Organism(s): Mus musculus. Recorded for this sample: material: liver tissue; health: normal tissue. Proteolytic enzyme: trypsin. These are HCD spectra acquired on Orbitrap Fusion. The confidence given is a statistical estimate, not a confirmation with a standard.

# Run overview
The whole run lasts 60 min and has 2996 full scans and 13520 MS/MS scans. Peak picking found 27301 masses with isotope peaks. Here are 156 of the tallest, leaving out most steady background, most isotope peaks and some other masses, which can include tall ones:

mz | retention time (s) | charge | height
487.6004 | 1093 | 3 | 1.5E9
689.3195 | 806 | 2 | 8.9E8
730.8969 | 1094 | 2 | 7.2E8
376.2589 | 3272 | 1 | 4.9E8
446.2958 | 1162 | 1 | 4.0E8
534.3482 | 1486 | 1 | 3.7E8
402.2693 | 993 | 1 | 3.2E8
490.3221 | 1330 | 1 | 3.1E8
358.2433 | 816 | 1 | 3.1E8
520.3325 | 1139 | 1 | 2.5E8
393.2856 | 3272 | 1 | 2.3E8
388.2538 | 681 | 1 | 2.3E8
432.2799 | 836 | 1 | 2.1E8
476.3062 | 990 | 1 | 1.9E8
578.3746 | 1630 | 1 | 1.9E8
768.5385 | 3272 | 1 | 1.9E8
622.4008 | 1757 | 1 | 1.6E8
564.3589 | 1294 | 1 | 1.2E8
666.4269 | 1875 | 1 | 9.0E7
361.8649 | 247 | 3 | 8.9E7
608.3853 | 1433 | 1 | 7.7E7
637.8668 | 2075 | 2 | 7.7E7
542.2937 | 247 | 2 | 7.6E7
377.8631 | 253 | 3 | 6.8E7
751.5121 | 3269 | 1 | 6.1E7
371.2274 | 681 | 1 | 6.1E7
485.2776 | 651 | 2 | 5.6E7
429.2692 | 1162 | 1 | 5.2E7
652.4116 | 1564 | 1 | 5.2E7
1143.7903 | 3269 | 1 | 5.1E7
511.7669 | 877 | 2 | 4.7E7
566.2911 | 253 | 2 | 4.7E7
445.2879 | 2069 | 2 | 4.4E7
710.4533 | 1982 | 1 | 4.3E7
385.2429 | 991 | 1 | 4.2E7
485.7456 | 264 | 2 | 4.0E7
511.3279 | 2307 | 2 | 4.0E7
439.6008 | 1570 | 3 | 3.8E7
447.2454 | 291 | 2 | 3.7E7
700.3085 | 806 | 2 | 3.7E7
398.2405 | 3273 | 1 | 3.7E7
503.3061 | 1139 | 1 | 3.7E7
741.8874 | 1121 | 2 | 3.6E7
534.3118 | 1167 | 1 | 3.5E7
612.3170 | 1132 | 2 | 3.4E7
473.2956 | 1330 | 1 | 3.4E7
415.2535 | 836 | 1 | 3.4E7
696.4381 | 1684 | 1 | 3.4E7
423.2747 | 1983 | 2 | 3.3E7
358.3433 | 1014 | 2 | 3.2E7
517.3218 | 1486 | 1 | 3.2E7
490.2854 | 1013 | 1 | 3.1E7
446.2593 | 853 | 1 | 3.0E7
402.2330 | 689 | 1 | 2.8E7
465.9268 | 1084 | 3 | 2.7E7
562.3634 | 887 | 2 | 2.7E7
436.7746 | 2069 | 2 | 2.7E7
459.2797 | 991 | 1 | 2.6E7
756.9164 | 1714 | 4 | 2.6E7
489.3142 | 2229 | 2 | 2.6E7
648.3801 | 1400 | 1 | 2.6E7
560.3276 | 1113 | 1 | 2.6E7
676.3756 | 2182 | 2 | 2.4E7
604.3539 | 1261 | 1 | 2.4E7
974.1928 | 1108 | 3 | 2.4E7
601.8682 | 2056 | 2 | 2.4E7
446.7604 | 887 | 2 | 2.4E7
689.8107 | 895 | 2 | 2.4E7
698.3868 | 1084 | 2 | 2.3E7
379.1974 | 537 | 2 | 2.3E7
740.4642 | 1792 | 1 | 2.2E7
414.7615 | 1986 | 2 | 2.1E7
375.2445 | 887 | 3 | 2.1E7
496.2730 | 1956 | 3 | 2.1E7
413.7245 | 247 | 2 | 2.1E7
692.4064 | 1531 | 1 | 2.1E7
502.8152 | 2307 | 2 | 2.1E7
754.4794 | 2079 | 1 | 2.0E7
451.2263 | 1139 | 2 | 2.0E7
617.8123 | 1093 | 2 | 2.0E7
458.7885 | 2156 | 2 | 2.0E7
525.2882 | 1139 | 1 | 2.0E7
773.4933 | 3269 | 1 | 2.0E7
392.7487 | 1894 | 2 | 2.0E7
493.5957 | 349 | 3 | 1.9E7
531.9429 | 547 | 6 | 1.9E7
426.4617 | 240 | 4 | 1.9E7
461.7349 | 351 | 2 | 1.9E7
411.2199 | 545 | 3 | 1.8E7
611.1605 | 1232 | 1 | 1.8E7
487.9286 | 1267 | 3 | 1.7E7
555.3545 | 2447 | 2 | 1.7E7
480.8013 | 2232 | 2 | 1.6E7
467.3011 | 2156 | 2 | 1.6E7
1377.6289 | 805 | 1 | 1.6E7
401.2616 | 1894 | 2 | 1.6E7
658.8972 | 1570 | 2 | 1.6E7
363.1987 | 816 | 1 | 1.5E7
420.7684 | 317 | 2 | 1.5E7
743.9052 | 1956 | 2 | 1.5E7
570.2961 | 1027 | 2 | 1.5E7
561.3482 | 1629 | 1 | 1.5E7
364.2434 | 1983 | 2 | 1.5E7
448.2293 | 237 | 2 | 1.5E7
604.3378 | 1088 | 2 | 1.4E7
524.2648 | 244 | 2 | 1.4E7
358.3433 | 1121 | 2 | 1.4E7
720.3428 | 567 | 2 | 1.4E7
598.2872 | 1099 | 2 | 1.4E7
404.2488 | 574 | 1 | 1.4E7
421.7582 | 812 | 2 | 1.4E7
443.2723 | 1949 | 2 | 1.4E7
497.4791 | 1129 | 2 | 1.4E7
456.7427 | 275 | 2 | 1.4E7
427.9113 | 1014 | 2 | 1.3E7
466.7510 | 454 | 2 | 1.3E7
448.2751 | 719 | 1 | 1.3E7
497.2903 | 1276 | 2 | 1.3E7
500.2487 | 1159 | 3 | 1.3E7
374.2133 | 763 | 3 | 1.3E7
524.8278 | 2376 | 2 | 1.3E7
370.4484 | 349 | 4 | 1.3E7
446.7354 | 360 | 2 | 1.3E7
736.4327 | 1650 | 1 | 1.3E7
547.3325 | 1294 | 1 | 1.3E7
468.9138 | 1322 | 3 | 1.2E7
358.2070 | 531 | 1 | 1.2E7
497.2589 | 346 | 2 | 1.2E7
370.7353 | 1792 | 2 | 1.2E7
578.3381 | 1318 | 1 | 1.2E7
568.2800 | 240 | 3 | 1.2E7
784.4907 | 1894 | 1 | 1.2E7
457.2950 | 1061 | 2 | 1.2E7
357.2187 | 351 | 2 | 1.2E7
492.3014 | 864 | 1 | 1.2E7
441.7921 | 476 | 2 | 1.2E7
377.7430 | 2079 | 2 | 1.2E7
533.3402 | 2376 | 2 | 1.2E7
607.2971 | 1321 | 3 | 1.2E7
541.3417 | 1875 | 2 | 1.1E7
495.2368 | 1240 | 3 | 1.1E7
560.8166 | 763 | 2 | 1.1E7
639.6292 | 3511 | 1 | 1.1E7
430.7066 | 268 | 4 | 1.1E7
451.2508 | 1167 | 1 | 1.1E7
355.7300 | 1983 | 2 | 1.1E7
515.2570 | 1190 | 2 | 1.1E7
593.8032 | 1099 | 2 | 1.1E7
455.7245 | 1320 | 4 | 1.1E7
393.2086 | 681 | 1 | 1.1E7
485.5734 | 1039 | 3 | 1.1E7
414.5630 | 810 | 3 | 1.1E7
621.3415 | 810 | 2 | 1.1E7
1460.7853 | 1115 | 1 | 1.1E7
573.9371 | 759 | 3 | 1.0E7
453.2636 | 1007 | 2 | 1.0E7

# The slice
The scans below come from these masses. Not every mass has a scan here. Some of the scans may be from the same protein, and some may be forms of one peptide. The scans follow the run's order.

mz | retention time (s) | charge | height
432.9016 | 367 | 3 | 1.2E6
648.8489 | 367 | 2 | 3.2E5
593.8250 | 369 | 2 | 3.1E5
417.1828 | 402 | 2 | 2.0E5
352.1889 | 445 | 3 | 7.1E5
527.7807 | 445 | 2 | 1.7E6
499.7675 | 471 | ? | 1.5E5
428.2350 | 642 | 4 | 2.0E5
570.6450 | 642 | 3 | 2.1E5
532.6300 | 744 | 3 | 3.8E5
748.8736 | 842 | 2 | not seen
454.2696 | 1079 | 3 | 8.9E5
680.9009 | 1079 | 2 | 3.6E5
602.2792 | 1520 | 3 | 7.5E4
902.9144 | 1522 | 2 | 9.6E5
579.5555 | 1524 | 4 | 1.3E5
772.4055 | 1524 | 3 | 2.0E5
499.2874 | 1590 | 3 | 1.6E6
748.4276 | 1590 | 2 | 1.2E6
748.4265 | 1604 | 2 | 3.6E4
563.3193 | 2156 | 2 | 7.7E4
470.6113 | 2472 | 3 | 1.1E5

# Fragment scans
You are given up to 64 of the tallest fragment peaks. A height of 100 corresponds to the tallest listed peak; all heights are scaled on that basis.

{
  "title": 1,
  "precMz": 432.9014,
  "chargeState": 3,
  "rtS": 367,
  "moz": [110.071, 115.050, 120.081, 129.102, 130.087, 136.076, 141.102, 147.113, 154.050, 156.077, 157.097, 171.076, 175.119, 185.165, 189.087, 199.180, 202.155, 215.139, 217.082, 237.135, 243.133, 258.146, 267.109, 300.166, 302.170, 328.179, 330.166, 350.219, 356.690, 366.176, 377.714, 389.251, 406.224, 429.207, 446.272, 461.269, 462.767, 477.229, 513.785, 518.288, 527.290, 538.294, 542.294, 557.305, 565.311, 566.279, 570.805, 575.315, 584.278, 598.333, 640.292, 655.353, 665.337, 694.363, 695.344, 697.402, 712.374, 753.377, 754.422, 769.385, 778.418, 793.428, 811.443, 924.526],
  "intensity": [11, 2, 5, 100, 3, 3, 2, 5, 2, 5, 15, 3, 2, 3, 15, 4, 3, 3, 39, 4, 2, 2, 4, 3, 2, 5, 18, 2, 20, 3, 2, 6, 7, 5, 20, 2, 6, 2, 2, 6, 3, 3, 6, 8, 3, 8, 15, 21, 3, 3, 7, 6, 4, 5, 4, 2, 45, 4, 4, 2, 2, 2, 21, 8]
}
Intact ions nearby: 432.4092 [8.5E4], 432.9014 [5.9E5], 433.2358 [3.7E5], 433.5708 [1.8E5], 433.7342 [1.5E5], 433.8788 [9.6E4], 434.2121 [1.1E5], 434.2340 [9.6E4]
Likeliest peptide: GVSEIVHEGK[+114.0429]K (99%)
Interpreted peaks: immonium H = 110.071, a2+ = 129.102, y1-NH3+ = 130.087, y1+ = 147.113, b2+ = 157.097, int(SE-CO) = 189.087, int(EI-CO) = 215.139, int(SE) = 217.082, int(VH) = 237.135, int(EI) = 243.133, int(HE) = 267.109, int(GK[+114.0429]) = 300.166, int(SEI) = 330.166, int(IVH) = 350.219, y5++ = 356.690, int(VHE) = 366.176, y2+ = 389.251, y6++ = 406.224, int(EGK[+114.0429]) = 429.207, y3+ = 446.272, y7++ = 462.767, y8-H2O++ = 518.288, y8++ = 527.290, y4-H2O+ = 557.305, y9++ = 570.805, y4+ = 575.315, y5-H2O+ = 694.363, y5-NH3+ = 695.344, y5+ = 712.374, y6-H2O+ = 793.428, y6+ = 811.443, y7+ = 924.526

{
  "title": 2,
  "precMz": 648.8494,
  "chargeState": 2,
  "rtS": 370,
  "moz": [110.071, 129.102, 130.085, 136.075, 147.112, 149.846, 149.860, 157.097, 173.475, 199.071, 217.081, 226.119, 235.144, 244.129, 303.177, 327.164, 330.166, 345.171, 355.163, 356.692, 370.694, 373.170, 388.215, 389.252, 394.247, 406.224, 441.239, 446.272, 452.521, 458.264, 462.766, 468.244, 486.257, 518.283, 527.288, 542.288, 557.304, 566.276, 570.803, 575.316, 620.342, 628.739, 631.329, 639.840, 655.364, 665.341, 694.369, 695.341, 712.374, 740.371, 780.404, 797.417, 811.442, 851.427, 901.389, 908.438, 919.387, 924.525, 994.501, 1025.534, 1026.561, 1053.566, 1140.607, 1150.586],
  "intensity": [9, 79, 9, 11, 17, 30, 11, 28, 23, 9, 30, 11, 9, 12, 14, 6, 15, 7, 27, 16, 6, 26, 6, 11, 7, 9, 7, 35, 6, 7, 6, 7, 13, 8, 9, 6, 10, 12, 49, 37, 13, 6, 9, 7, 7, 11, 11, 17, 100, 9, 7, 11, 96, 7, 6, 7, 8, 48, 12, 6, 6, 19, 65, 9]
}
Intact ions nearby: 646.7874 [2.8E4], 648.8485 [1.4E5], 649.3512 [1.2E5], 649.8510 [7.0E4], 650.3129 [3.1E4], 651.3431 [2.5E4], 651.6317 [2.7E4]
The same neutral mass as scan 1, at another charge and at about the same time. The peaks in common include scan 1's y5+, y5++, y6+, y6++, y7+, y7++, y8++ and y9++.
Likeliest peptide: GVSEIVHEGK[+114.0429]K (99%)
Interpreted peaks: immonium H = 110.071, a2+ = 129.102, y1-NH3+ = 130.085, y1+ = 147.112, b2+ = 157.097, int(SE-H2O) = 199.071, int(SE) = 217.081, b3-H2O+ = 226.119, b3+ = 244.129, int(SEI) = 330.166, b4-H2O+ = 355.163, y5++ = 356.692, b4+ = 373.170, y2+ = 389.252, y6++ = 406.224, y3+ = 446.272, a5+ = 458.264, y7++ = 462.766, b5-H2O+ = 468.244, b5+ = 486.257, y8-H2O++ = 518.283, y8++ = 527.288, y4-H2O+ = 557.304, y9++ = 570.803, y4+ = 575.316, y10++ = 620.342, prec-H2O++ = 639.840, y5-H2O+ = 694.369, y5-NH3+ = 695.341, y5+ = 712.374, y6+ = 811.442, b8+ = 851.427, b9+ = 908.438, y7+ = 924.525, y8+ = 1053.566, y9+ = 1140.607, b10+ = 1150.586

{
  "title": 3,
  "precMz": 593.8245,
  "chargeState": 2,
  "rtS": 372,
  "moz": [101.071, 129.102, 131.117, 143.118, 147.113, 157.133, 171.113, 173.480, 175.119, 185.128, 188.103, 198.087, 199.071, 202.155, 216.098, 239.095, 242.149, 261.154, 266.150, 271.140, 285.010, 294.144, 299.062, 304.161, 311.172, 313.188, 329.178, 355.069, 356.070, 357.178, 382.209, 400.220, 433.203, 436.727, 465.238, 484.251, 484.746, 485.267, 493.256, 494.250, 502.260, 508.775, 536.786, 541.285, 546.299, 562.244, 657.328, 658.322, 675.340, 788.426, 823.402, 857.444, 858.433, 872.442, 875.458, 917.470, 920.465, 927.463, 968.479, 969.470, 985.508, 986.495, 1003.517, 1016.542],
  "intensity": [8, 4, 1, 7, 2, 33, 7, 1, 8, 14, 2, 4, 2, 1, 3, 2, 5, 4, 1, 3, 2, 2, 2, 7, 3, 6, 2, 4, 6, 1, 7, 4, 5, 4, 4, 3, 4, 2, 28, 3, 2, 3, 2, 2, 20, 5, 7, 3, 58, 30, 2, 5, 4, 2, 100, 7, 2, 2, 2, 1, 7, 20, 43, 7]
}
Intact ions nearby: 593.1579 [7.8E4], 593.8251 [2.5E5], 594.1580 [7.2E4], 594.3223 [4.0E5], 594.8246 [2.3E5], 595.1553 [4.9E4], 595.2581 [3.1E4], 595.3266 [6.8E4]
Likeliest peptide: AVVK[+114.0429]LEGDNK (99%)
Interpreted peaks: y1-H2O+ = 129.102, a2+ = 143.118, y1+ = 147.113, b2+ = 171.113, y2+ = 261.154, y4+ = 433.203, y8++ = 508.775, y5+ = 562.244, y6-H2O+ = 657.328, y6+ = 675.340, y7+ = 917.470, y8+ = 1016.542

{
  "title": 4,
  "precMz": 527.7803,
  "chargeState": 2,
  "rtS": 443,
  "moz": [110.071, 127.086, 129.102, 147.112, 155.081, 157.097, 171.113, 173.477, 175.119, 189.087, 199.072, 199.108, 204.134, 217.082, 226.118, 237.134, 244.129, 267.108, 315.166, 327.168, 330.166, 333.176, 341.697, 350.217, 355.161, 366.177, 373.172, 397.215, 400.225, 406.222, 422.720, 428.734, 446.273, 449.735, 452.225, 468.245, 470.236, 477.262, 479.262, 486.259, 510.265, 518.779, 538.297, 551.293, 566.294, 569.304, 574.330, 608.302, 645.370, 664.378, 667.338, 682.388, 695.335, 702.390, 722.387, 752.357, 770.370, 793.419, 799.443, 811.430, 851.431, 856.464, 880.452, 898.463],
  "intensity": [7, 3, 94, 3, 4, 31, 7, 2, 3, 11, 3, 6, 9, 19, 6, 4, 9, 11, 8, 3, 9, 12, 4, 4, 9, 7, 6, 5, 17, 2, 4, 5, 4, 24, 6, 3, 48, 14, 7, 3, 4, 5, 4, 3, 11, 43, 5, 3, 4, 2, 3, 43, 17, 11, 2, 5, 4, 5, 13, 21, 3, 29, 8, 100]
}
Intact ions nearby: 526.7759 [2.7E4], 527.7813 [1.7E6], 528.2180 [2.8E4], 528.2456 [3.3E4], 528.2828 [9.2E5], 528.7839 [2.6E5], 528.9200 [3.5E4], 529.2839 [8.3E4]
Relative to scan 1, the neutral mass is about 242.14 Da lighter. Shared peaks include scan 1's b2+ and y1+. Moved by the same mass: scan 1's y3+ to 204.134 (y2+ here), y4+ to 333.176 (y3+ here), y5+ to 470.236 (y4+ here), y6+ to 569.304 (y5+ here), y7+ to 682.388 (y6+ here).
Likeliest peptide: GVSEIVHEGK (99%)
Interpreted peaks: immonium H = 110.071, a2+ = 129.102, y1+ = 147.112, b2+ = 157.097, int(SE-CO) = 189.087, int(SE-H2O) = 199.072, y2+ = 204.134, int(SE) = 217.082, b3-H2O+ = 226.118, int(VH) = 237.134, b3+ = 244.129, int(HE) = 267.108, y3-H2O+ = 315.166, int(SEI) = 330.166, y3+ = 333.176, y6++ = 341.697, int(IVH) = 350.217, b4-H2O+ = 355.161, int(VHE) = 366.177, b4+ = 373.172, y7-H2O++ = 397.215, y7++ = 406.222, y8++ = 449.735, y4-H2O+ = 452.225, b5-H2O+ = 468.245, y4+ = 470.236, int(EIVH) = 479.262, b5+ = 486.259, prec-H2O++ = 518.779, y5-H2O+ = 551.293, y5+ = 569.304, y6-H2O+ = 664.378, y6+ = 682.388, b7+ = 722.387, y7-H2O+ = 793.419, y7+ = 811.430, b8+ = 851.431, y8-H2O+ = 880.452, y8+ = 898.463

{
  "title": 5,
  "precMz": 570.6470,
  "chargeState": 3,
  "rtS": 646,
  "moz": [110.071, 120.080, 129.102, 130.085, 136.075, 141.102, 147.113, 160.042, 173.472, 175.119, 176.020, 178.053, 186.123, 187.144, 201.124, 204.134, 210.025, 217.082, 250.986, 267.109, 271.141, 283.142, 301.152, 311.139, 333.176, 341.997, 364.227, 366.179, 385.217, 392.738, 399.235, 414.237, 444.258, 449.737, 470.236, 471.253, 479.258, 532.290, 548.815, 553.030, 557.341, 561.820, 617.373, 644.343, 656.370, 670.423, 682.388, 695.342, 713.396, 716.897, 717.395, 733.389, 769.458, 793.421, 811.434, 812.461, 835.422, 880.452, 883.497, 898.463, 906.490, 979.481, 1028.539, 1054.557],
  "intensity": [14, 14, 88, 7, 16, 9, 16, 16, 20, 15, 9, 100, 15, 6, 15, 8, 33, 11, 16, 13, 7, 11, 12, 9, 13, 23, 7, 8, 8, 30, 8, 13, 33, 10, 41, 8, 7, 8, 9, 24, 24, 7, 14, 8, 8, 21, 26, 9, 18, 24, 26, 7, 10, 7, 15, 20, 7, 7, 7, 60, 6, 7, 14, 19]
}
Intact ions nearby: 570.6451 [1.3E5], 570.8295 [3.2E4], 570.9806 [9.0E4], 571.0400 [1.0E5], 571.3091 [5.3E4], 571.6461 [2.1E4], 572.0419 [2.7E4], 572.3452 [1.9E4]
Compared with scan 4, this peptide measures about 655.37 Da heavier. Recurring here: that scan's y1+, y2+, y3+, y4+, y6+, y7+, y8+ and y8++. Shifted by that mass: that scan's b2+ to 812.461 (b7+ here), b4+ to 1028.539 (b9+ here).
Likeliest peptide: GKDIK[+114.0429]GVSEIVHEGK (99%)
Interpreted peaks: immonium H = 110.071, y1-H2O+ = 129.102, y1-NH3+ = 130.085, y1+ = 147.113, b2+ = 186.123, y2+ = 204.134, b3-H2O+ = 283.142, b3+ = 301.152, y3+ = 333.176, int(VHE) = 366.179, int(K[+114.0429]GV) = 399.235, b4+ = 414.237, y8++ = 449.737, y4+ = 470.236, int(DIK[+114.0429]) = 471.253, int(EIVH) = 479.258, b5+ = 656.370, y6+ = 682.388, b6+ = 713.396, y7-H2O+ = 793.421, y7+ = 811.434, b7+ = 812.461, y8-H2O+ = 880.452, y8+ = 898.463, b9+ = 1028.539, y10+ = 1054.557

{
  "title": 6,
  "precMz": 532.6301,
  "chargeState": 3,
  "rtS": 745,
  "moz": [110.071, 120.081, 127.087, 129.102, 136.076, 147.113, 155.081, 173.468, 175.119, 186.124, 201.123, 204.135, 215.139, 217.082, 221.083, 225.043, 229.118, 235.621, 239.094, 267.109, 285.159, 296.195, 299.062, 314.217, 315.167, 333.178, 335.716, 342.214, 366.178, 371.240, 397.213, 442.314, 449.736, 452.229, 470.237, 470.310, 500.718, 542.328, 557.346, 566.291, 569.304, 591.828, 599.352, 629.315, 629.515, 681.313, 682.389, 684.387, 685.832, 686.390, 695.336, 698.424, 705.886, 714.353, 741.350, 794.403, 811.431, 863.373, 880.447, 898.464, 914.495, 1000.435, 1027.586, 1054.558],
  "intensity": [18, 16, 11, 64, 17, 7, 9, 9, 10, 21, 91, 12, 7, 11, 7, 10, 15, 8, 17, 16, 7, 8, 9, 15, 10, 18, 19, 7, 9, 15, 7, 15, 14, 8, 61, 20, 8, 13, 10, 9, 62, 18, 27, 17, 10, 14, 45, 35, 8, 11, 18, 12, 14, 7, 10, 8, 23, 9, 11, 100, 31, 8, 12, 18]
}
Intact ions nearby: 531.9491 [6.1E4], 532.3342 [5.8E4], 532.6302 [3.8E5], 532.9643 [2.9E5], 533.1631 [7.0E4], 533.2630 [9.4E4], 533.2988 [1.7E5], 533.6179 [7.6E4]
Against scan 5, the neutral mass is about 114.05 Da lighter. The peaks in common include scan 5's y2+, y3+, y4+, y6+, y7+, y8+, y8++ and y10+. Shifted by that mass: scan 5's b5+ to 542.328, b6+ to 599.352, b7+ to 698.424, b9+ to 914.495.
Likeliest peptide: GKDIKGVSEIVHEGK (99%)
Interpreted peaks: immonium H = 110.071, y1-H2O+ = 129.102, y1+ = 147.113, b2+ = 186.124, int(DI-CO) = 201.123, y2+ = 204.135, int(SE) = 217.082, int(DI) = 229.118, y4++ = 235.621, int(HE) = 267.109, y5++ = 285.159, y3-H2O+ = 315.167, y3+ = 333.178, int(VHE) = 366.178, b4-NH3+ = 397.213, y8++ = 449.736, y4-H2O+ = 452.229, y4+ = 470.237, b5+ = 542.328, y5+ = 569.304, y11++ = 591.828, b6+ = 599.352, y6+ = 682.389, b7+ = 698.424, y13++ = 705.886, y7-NH3+ = 794.403, y7+ = 811.431, y8-H2O+ = 880.447, y8+ = 898.464, b9+ = 914.495, b10+ = 1027.586, y10+ = 1054.558

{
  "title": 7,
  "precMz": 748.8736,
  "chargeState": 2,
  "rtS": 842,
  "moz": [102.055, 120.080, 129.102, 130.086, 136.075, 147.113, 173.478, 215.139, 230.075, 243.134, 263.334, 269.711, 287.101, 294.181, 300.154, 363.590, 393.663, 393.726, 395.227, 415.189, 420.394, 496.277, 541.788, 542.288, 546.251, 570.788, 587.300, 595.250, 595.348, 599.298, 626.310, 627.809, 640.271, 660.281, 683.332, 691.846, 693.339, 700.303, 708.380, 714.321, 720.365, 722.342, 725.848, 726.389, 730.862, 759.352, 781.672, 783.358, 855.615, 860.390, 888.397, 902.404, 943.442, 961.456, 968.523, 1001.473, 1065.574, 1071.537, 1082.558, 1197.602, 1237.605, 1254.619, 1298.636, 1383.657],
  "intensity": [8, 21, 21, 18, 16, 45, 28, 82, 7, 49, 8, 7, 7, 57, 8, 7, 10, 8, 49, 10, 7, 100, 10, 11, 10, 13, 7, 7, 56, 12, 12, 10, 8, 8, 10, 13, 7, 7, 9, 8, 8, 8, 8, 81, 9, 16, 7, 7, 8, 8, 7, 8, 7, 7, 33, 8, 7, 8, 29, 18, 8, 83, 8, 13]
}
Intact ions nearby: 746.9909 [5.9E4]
Likeliest peptide: LEGDNK[+114.0429]MVTTFK (99%)
Interpreted peaks: immonium E = 102.055, immonium F = 120.080, y1-H2O+ = 129.102, y1-NH3+ = 130.086, y1+ = 147.113, a2+ = 215.139, int(DN) = 230.075, b2+ = 243.134, int(GDN) = 287.101, y2+ = 294.181, b3+ = 300.154, y3+ = 395.227, b4+ = 415.189, y4+ = 496.277, y8++ = 541.788, y8++ M+1 = 542.288, int(NK[+114.0429]MV) = 587.300, y5+ = 595.348, y9++ = 599.298, y10++ = 627.809, y11-H2O++ = 683.332, y6-H2O+ = 708.380, y6+ = 726.389, b7+ = 902.404, y7+ = 968.523, b8+ = 1001.473, y8+ = 1082.558, y9+ = 1197.602, y10-NH3+ = 1237.605, y10+ = 1254.619, y11+ = 1383.657

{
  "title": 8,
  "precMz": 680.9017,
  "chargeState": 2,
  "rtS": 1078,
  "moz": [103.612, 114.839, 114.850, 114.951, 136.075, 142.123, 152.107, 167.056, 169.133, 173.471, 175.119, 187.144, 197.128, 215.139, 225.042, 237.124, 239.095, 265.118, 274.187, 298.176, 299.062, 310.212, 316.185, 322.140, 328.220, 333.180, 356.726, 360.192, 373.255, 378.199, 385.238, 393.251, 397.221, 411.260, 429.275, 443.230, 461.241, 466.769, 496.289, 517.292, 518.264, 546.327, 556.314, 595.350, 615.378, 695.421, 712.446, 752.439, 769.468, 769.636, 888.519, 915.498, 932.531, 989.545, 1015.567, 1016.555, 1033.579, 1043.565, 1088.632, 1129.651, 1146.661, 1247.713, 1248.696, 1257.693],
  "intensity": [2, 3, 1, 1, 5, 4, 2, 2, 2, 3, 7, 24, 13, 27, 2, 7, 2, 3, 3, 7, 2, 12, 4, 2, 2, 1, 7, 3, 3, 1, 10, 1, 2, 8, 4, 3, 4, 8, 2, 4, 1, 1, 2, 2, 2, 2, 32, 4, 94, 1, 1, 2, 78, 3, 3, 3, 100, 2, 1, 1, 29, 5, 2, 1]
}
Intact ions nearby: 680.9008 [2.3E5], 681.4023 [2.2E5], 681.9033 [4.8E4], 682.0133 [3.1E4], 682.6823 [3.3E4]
Likeliest peptide: LTITYGPK[+114.0429]VVR (99%)
Interpreted peaks: immonium Y = 136.075, y1+ = 175.119, a2+ = 187.144, b2-H2O+ = 197.128, b2+ = 215.139, int(TY-CO) = 237.124, int(TY) = 265.118, y2+ = 274.187, int(TIT-H2O) = 298.176, b3-H2O+ = 310.212, int(TIT) = 316.185, int(TYG) = 322.140, b3+ = 328.220, y5++ = 356.726, int(ITY-H2O) = 360.192, y3+ = 373.255, int(ITY) = 378.199, y6++ = 385.238, int(GPK[+114.0429]) = 397.221, b4-H2O+ = 411.260, b4+ = 429.275, y7++ = 466.769, int(GPK[+114.0429]V) = 496.289, y8++ = 517.292, y5-NH3+ = 695.421, y5+ = 712.446, y6-NH3+ = 752.439, y6+ = 769.468, y7-NH3+ = 915.498, y7+ = 932.531, y8-H2O+ = 1015.567, y8-NH3+ = 1016.555, y8+ = 1033.579, y9+ = 1146.661, y10+ = 1247.713

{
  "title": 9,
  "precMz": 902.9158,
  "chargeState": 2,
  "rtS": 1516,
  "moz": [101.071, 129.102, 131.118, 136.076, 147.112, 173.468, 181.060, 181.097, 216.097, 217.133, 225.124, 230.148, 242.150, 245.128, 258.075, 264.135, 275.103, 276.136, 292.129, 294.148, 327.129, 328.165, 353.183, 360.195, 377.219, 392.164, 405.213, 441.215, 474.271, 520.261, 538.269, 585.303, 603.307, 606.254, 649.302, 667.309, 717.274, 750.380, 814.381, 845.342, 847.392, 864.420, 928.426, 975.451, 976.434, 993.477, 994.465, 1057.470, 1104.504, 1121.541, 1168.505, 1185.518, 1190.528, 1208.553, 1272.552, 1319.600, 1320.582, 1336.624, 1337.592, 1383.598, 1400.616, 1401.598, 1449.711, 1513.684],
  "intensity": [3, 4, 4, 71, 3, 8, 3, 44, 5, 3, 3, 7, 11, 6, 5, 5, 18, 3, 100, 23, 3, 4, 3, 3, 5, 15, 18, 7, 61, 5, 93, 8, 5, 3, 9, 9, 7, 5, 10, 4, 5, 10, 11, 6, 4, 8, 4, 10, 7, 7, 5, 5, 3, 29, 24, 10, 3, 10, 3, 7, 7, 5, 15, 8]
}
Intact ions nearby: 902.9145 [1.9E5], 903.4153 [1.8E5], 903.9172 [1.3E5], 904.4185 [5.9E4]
Likeliest peptide: YQLQSQENFEPFM[+15.9949]K (99%)
Interpreted peaks: immonium Q = 101.071, y1-H2O+ = 129.102, immonium Y = 136.076, y1+ = 147.112, int(QS) = 216.097, int(PF-CO) = 217.133, y2-CH4SO+ = 230.148, int(QL) = 242.150, int(PF) = 245.128, a2+ = 264.135, b2-NH3+ = 275.103, y2-H2O+ = 276.136, b2+ = 292.129, y2+ = 294.148, a3+ = 377.219, int(PFM[+15.9949]) = 392.164, b3+ = 405.213, y3+ = 441.215, y4-CH4SO+ = 474.271, y4-H2O+ = 520.261, y4+ = 538.269, y5-H2O+ = 649.302, y5+ = 667.309, y6-CH4SO+ = 750.380, y6+ = 814.381, y7-CH4SO+ = 864.420, y7+ = 928.426, y8+ = 1057.470, y9-NH3+ = 1168.505, y9+ = 1185.518, y10-CH4SO+ = 1208.553, y10+ = 1272.552, y11-NH3+ = 1383.598, y11+ = 1400.616, y12+ = 1513.684

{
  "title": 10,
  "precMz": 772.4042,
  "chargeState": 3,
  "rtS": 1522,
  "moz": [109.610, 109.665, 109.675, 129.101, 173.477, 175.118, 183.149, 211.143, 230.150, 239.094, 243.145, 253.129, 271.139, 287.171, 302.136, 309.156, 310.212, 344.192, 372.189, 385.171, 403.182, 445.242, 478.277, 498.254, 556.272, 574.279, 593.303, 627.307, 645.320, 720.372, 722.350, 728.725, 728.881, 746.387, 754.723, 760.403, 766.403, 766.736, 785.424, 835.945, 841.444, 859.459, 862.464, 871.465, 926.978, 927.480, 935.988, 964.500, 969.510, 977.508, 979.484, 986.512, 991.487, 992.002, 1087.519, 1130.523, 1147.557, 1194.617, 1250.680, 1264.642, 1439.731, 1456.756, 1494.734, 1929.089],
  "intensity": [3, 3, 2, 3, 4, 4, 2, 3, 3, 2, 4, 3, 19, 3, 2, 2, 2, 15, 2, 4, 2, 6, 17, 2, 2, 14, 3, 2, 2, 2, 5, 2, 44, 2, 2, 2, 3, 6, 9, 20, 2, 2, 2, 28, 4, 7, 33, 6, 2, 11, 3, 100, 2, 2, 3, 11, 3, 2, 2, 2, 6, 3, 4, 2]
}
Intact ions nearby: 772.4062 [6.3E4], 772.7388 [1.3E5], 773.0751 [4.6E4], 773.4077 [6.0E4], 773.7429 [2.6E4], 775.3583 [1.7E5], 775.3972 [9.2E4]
Likeliest peptide: TK[+114.0429]TEATIPLVPGRDEDFVGR (99%)
Interpreted peaks: y1+ = 175.118, int(IP-CO) = 183.149, int(IP) = 211.143, int(TEA) = 302.136, int(PLV) = 310.212, b2+ = 344.192, int(TEAT) = 403.182, b3+ = 445.242, y4+ = 478.277, b4-H2O+ = 556.272, b4+ = 574.279, y5+ = 593.303, b5-H2O+ = 627.307, b5+ = 645.320, y13-NH3++ = 720.372, y6+ = 722.350, y13++ = 728.881, prec-H2O+++ = 766.403, prec-NH3+++ = 766.736, y14++ = 785.424, y15++ = 835.945, b7-H2O+ = 841.444, b7+ = 859.459, y16-H2O++ = 862.464, y16++ = 871.465, y17-H2O++ = 926.978, y17-NH3++ = 927.480, y17++ = 935.988, y18-H2O++ = 977.508, y18++ = 986.512, y10-NH3+ = 1130.523, y10+ = 1147.557, y13-NH3+ = 1439.731, y13+ = 1456.756

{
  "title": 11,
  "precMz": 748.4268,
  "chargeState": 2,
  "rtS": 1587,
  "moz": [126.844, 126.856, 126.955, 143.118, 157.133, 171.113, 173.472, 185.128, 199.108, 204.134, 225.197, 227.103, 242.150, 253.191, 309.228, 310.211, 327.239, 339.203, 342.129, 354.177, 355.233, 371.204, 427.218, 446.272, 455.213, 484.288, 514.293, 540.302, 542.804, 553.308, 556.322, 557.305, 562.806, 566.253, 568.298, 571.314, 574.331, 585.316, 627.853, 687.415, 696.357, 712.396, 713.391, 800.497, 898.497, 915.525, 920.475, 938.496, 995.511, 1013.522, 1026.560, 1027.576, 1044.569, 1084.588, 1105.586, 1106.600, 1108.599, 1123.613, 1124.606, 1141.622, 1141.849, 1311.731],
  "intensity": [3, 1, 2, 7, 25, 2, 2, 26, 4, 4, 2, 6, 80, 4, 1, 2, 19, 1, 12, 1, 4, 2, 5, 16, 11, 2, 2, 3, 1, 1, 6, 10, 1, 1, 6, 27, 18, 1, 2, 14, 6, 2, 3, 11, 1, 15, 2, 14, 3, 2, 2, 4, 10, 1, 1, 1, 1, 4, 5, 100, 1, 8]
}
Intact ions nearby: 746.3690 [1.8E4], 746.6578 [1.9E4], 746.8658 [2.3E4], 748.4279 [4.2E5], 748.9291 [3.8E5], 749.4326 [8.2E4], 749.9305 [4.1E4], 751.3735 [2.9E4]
Likeliest peptide: AIGLPEDLIQK[+114.0429]GK (99%)
Interpreted peaks: int(IG-CO) = 143.118, a2+ = 157.133, int(IG) = 171.113, b2+ = 185.128, int(PE-CO) = 199.108, y2+ = 204.134, int(PE) = 227.103, b3+ = 242.150, a4+ = 327.239, int(PED) = 342.129, b4+ = 355.233, int(QK[+114.0429]) = 371.204, y3+ = 446.272, int(LPED) = 455.213, int(IQK[+114.0429]) = 484.288, y4-H2O+ = 556.322, y4-NH3+ = 557.305, y9-NH3++ = 562.806, int(PEDLI) = 568.298, y9++ = 571.314, y4+ = 574.331, y10++ = 627.853, y5+ = 687.415, b7+ = 696.357, y6+ = 800.497, y7-NH3+ = 898.497, y7+ = 915.525, y8-H2O+ = 1026.560, y8+ = 1044.569, y9-H2O+ = 1123.613, y9+ = 1141.622, y11+ = 1311.731

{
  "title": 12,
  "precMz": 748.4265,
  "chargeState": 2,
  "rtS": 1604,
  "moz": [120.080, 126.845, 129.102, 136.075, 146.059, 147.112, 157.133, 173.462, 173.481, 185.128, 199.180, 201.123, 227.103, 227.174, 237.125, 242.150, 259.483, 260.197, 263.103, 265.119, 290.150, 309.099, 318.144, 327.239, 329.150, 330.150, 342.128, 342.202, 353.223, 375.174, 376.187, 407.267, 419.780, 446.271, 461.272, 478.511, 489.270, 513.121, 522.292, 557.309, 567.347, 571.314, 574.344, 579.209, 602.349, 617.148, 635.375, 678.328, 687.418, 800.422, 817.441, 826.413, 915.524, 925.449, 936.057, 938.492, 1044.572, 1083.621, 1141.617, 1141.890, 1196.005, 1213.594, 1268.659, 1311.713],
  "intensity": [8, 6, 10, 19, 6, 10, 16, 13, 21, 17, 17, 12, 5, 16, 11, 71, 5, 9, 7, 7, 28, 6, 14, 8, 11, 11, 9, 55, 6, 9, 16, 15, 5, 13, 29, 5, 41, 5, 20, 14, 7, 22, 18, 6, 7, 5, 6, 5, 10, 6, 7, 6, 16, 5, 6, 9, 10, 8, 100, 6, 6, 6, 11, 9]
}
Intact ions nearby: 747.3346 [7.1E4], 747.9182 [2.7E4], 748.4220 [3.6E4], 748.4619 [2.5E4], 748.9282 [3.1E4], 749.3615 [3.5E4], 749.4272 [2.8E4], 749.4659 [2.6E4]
The same precursor as scan 11 and at about the same time. Shared peaks include that scan's b3+, y3+, y5+, y7+, y8+, y9+, y9++ and y11+.
Likeliest peptide: AIGLPEDLIQK[+114.0429]GK (98%)
Interpreted peaks: y1-H2O+ = 129.102, y1+ = 147.112, a2+ = 157.133, b2+ = 185.128, b3+ = 242.150, int(PED) = 342.128, int(DLI) = 342.202, y3+ = 446.271, y4-NH3+ = 557.309, y9++ = 571.314, y5+ = 687.418, y7+ = 915.524, y8+ = 1044.572, y9+ = 1141.617, y11+ = 1311.713

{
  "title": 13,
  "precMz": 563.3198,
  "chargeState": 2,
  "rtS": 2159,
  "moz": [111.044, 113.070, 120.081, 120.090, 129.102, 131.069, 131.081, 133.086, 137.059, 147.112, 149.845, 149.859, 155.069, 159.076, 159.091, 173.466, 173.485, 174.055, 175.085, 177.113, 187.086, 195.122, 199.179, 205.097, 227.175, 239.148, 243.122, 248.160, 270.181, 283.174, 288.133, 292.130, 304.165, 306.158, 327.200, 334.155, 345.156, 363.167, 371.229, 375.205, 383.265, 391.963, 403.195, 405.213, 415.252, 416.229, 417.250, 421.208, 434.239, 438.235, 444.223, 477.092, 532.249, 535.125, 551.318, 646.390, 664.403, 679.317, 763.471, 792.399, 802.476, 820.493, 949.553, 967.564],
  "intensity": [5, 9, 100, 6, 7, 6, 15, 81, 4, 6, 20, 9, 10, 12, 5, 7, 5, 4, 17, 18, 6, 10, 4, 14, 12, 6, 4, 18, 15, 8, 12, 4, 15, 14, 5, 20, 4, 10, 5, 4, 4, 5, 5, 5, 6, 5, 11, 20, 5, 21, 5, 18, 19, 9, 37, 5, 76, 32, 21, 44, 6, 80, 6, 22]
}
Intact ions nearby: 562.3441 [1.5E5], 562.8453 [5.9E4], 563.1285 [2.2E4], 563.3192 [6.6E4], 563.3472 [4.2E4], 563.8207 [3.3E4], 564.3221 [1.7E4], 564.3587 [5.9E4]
Likeliest peptide: GTFGVLLW[+3.9949]TK (90%)
Interpreted peaks: immonium F = 120.081, y1-H2O+ = 129.102, a2+ = 131.081, y1+ = 147.112, b2+ = 159.076, immonium W = 159.091, int(LL-CO) = 199.179, int(FG) = 205.097, int(LL) = 227.175, y2+ = 248.160, int(GVL) = 270.181, b3-H2O+ = 288.133, int(W[+3.9949]T) = 292.130, int(LW[+3.9949]) = 304.165, b4-H2O+ = 345.156, b4+ = 363.167, int(GVLL) = 383.265, int(LW[+3.9949]T) = 405.213, int(LLW[+3.9949]) = 417.250, y3-NH3+ = 421.208, y3+ = 438.235, b5-H2O+ = 444.223, y4+ = 551.318, y5-H2O+ = 646.390, y5+ = 664.403, y6+ = 763.471, y7-H2O+ = 802.476, y7+ = 820.493, y8-H2O+ = 949.553, y8+ = 967.564

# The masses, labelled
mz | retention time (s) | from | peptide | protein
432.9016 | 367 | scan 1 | GVSEIVHEGK[+114.0429]K | Fabp1
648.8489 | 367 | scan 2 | GVSEIVHEGK[+114.0429]K | Fabp1
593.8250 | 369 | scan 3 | AVVK[+114.0429]LEGDNK | Fabp1
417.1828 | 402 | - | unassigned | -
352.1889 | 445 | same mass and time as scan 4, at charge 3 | GVSEIVHEGK | Fabp1
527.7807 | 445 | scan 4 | GVSEIVHEGK | Fabp1
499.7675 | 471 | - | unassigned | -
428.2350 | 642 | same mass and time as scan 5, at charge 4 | GKDIK[+114.0429]GVSEIVHEGK | Fabp1
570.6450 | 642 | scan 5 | GKDIK[+114.0429]GVSEIVHEGK | Fabp1
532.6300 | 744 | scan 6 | GKDIKGVSEIVHEGK | Fabp1
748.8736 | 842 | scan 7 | LEGDNK[+114.0429]MVTTFK | Fabp1
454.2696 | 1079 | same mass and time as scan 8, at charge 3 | LTITYGPK[+114.0429]VVR | Fabp1
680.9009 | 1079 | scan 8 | LTITYGPK[+114.0429]VVR | Fabp1
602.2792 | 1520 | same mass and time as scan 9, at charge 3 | YQLQSQENFEPFM[+15.9949]K | Fabp1
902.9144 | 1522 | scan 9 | YQLQSQENFEPFM[+15.9949]K | Fabp1
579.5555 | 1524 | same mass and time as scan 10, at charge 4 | TK[+114.0429]TEATIPLVPGRDEDFVGR | Ndfip1
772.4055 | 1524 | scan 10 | TK[+114.0429]TEATIPLVPGRDEDFVGR | Ndfip1
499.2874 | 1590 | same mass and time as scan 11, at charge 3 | AIGLPEDLIQK[+114.0429]GK | Fabp1
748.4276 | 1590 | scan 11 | AIGLPEDLIQK[+114.0429]GK | Fabp1
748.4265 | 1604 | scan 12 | AIGLPEDLIQK[+114.0429]GK | Fabp1
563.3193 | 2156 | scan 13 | GTFGVLLW[+3.9949]TK | Gstt2
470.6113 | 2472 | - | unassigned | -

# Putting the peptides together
- Scans 1, 2, 3, 4, 5, 6, 7, 8, 9, 11 and 12: 8 peptides of Fatty acid-binding protein, liver (Fabp1, P12710). These scans cover residues 7-47, 50-60 and 81-96 of its 127 residues.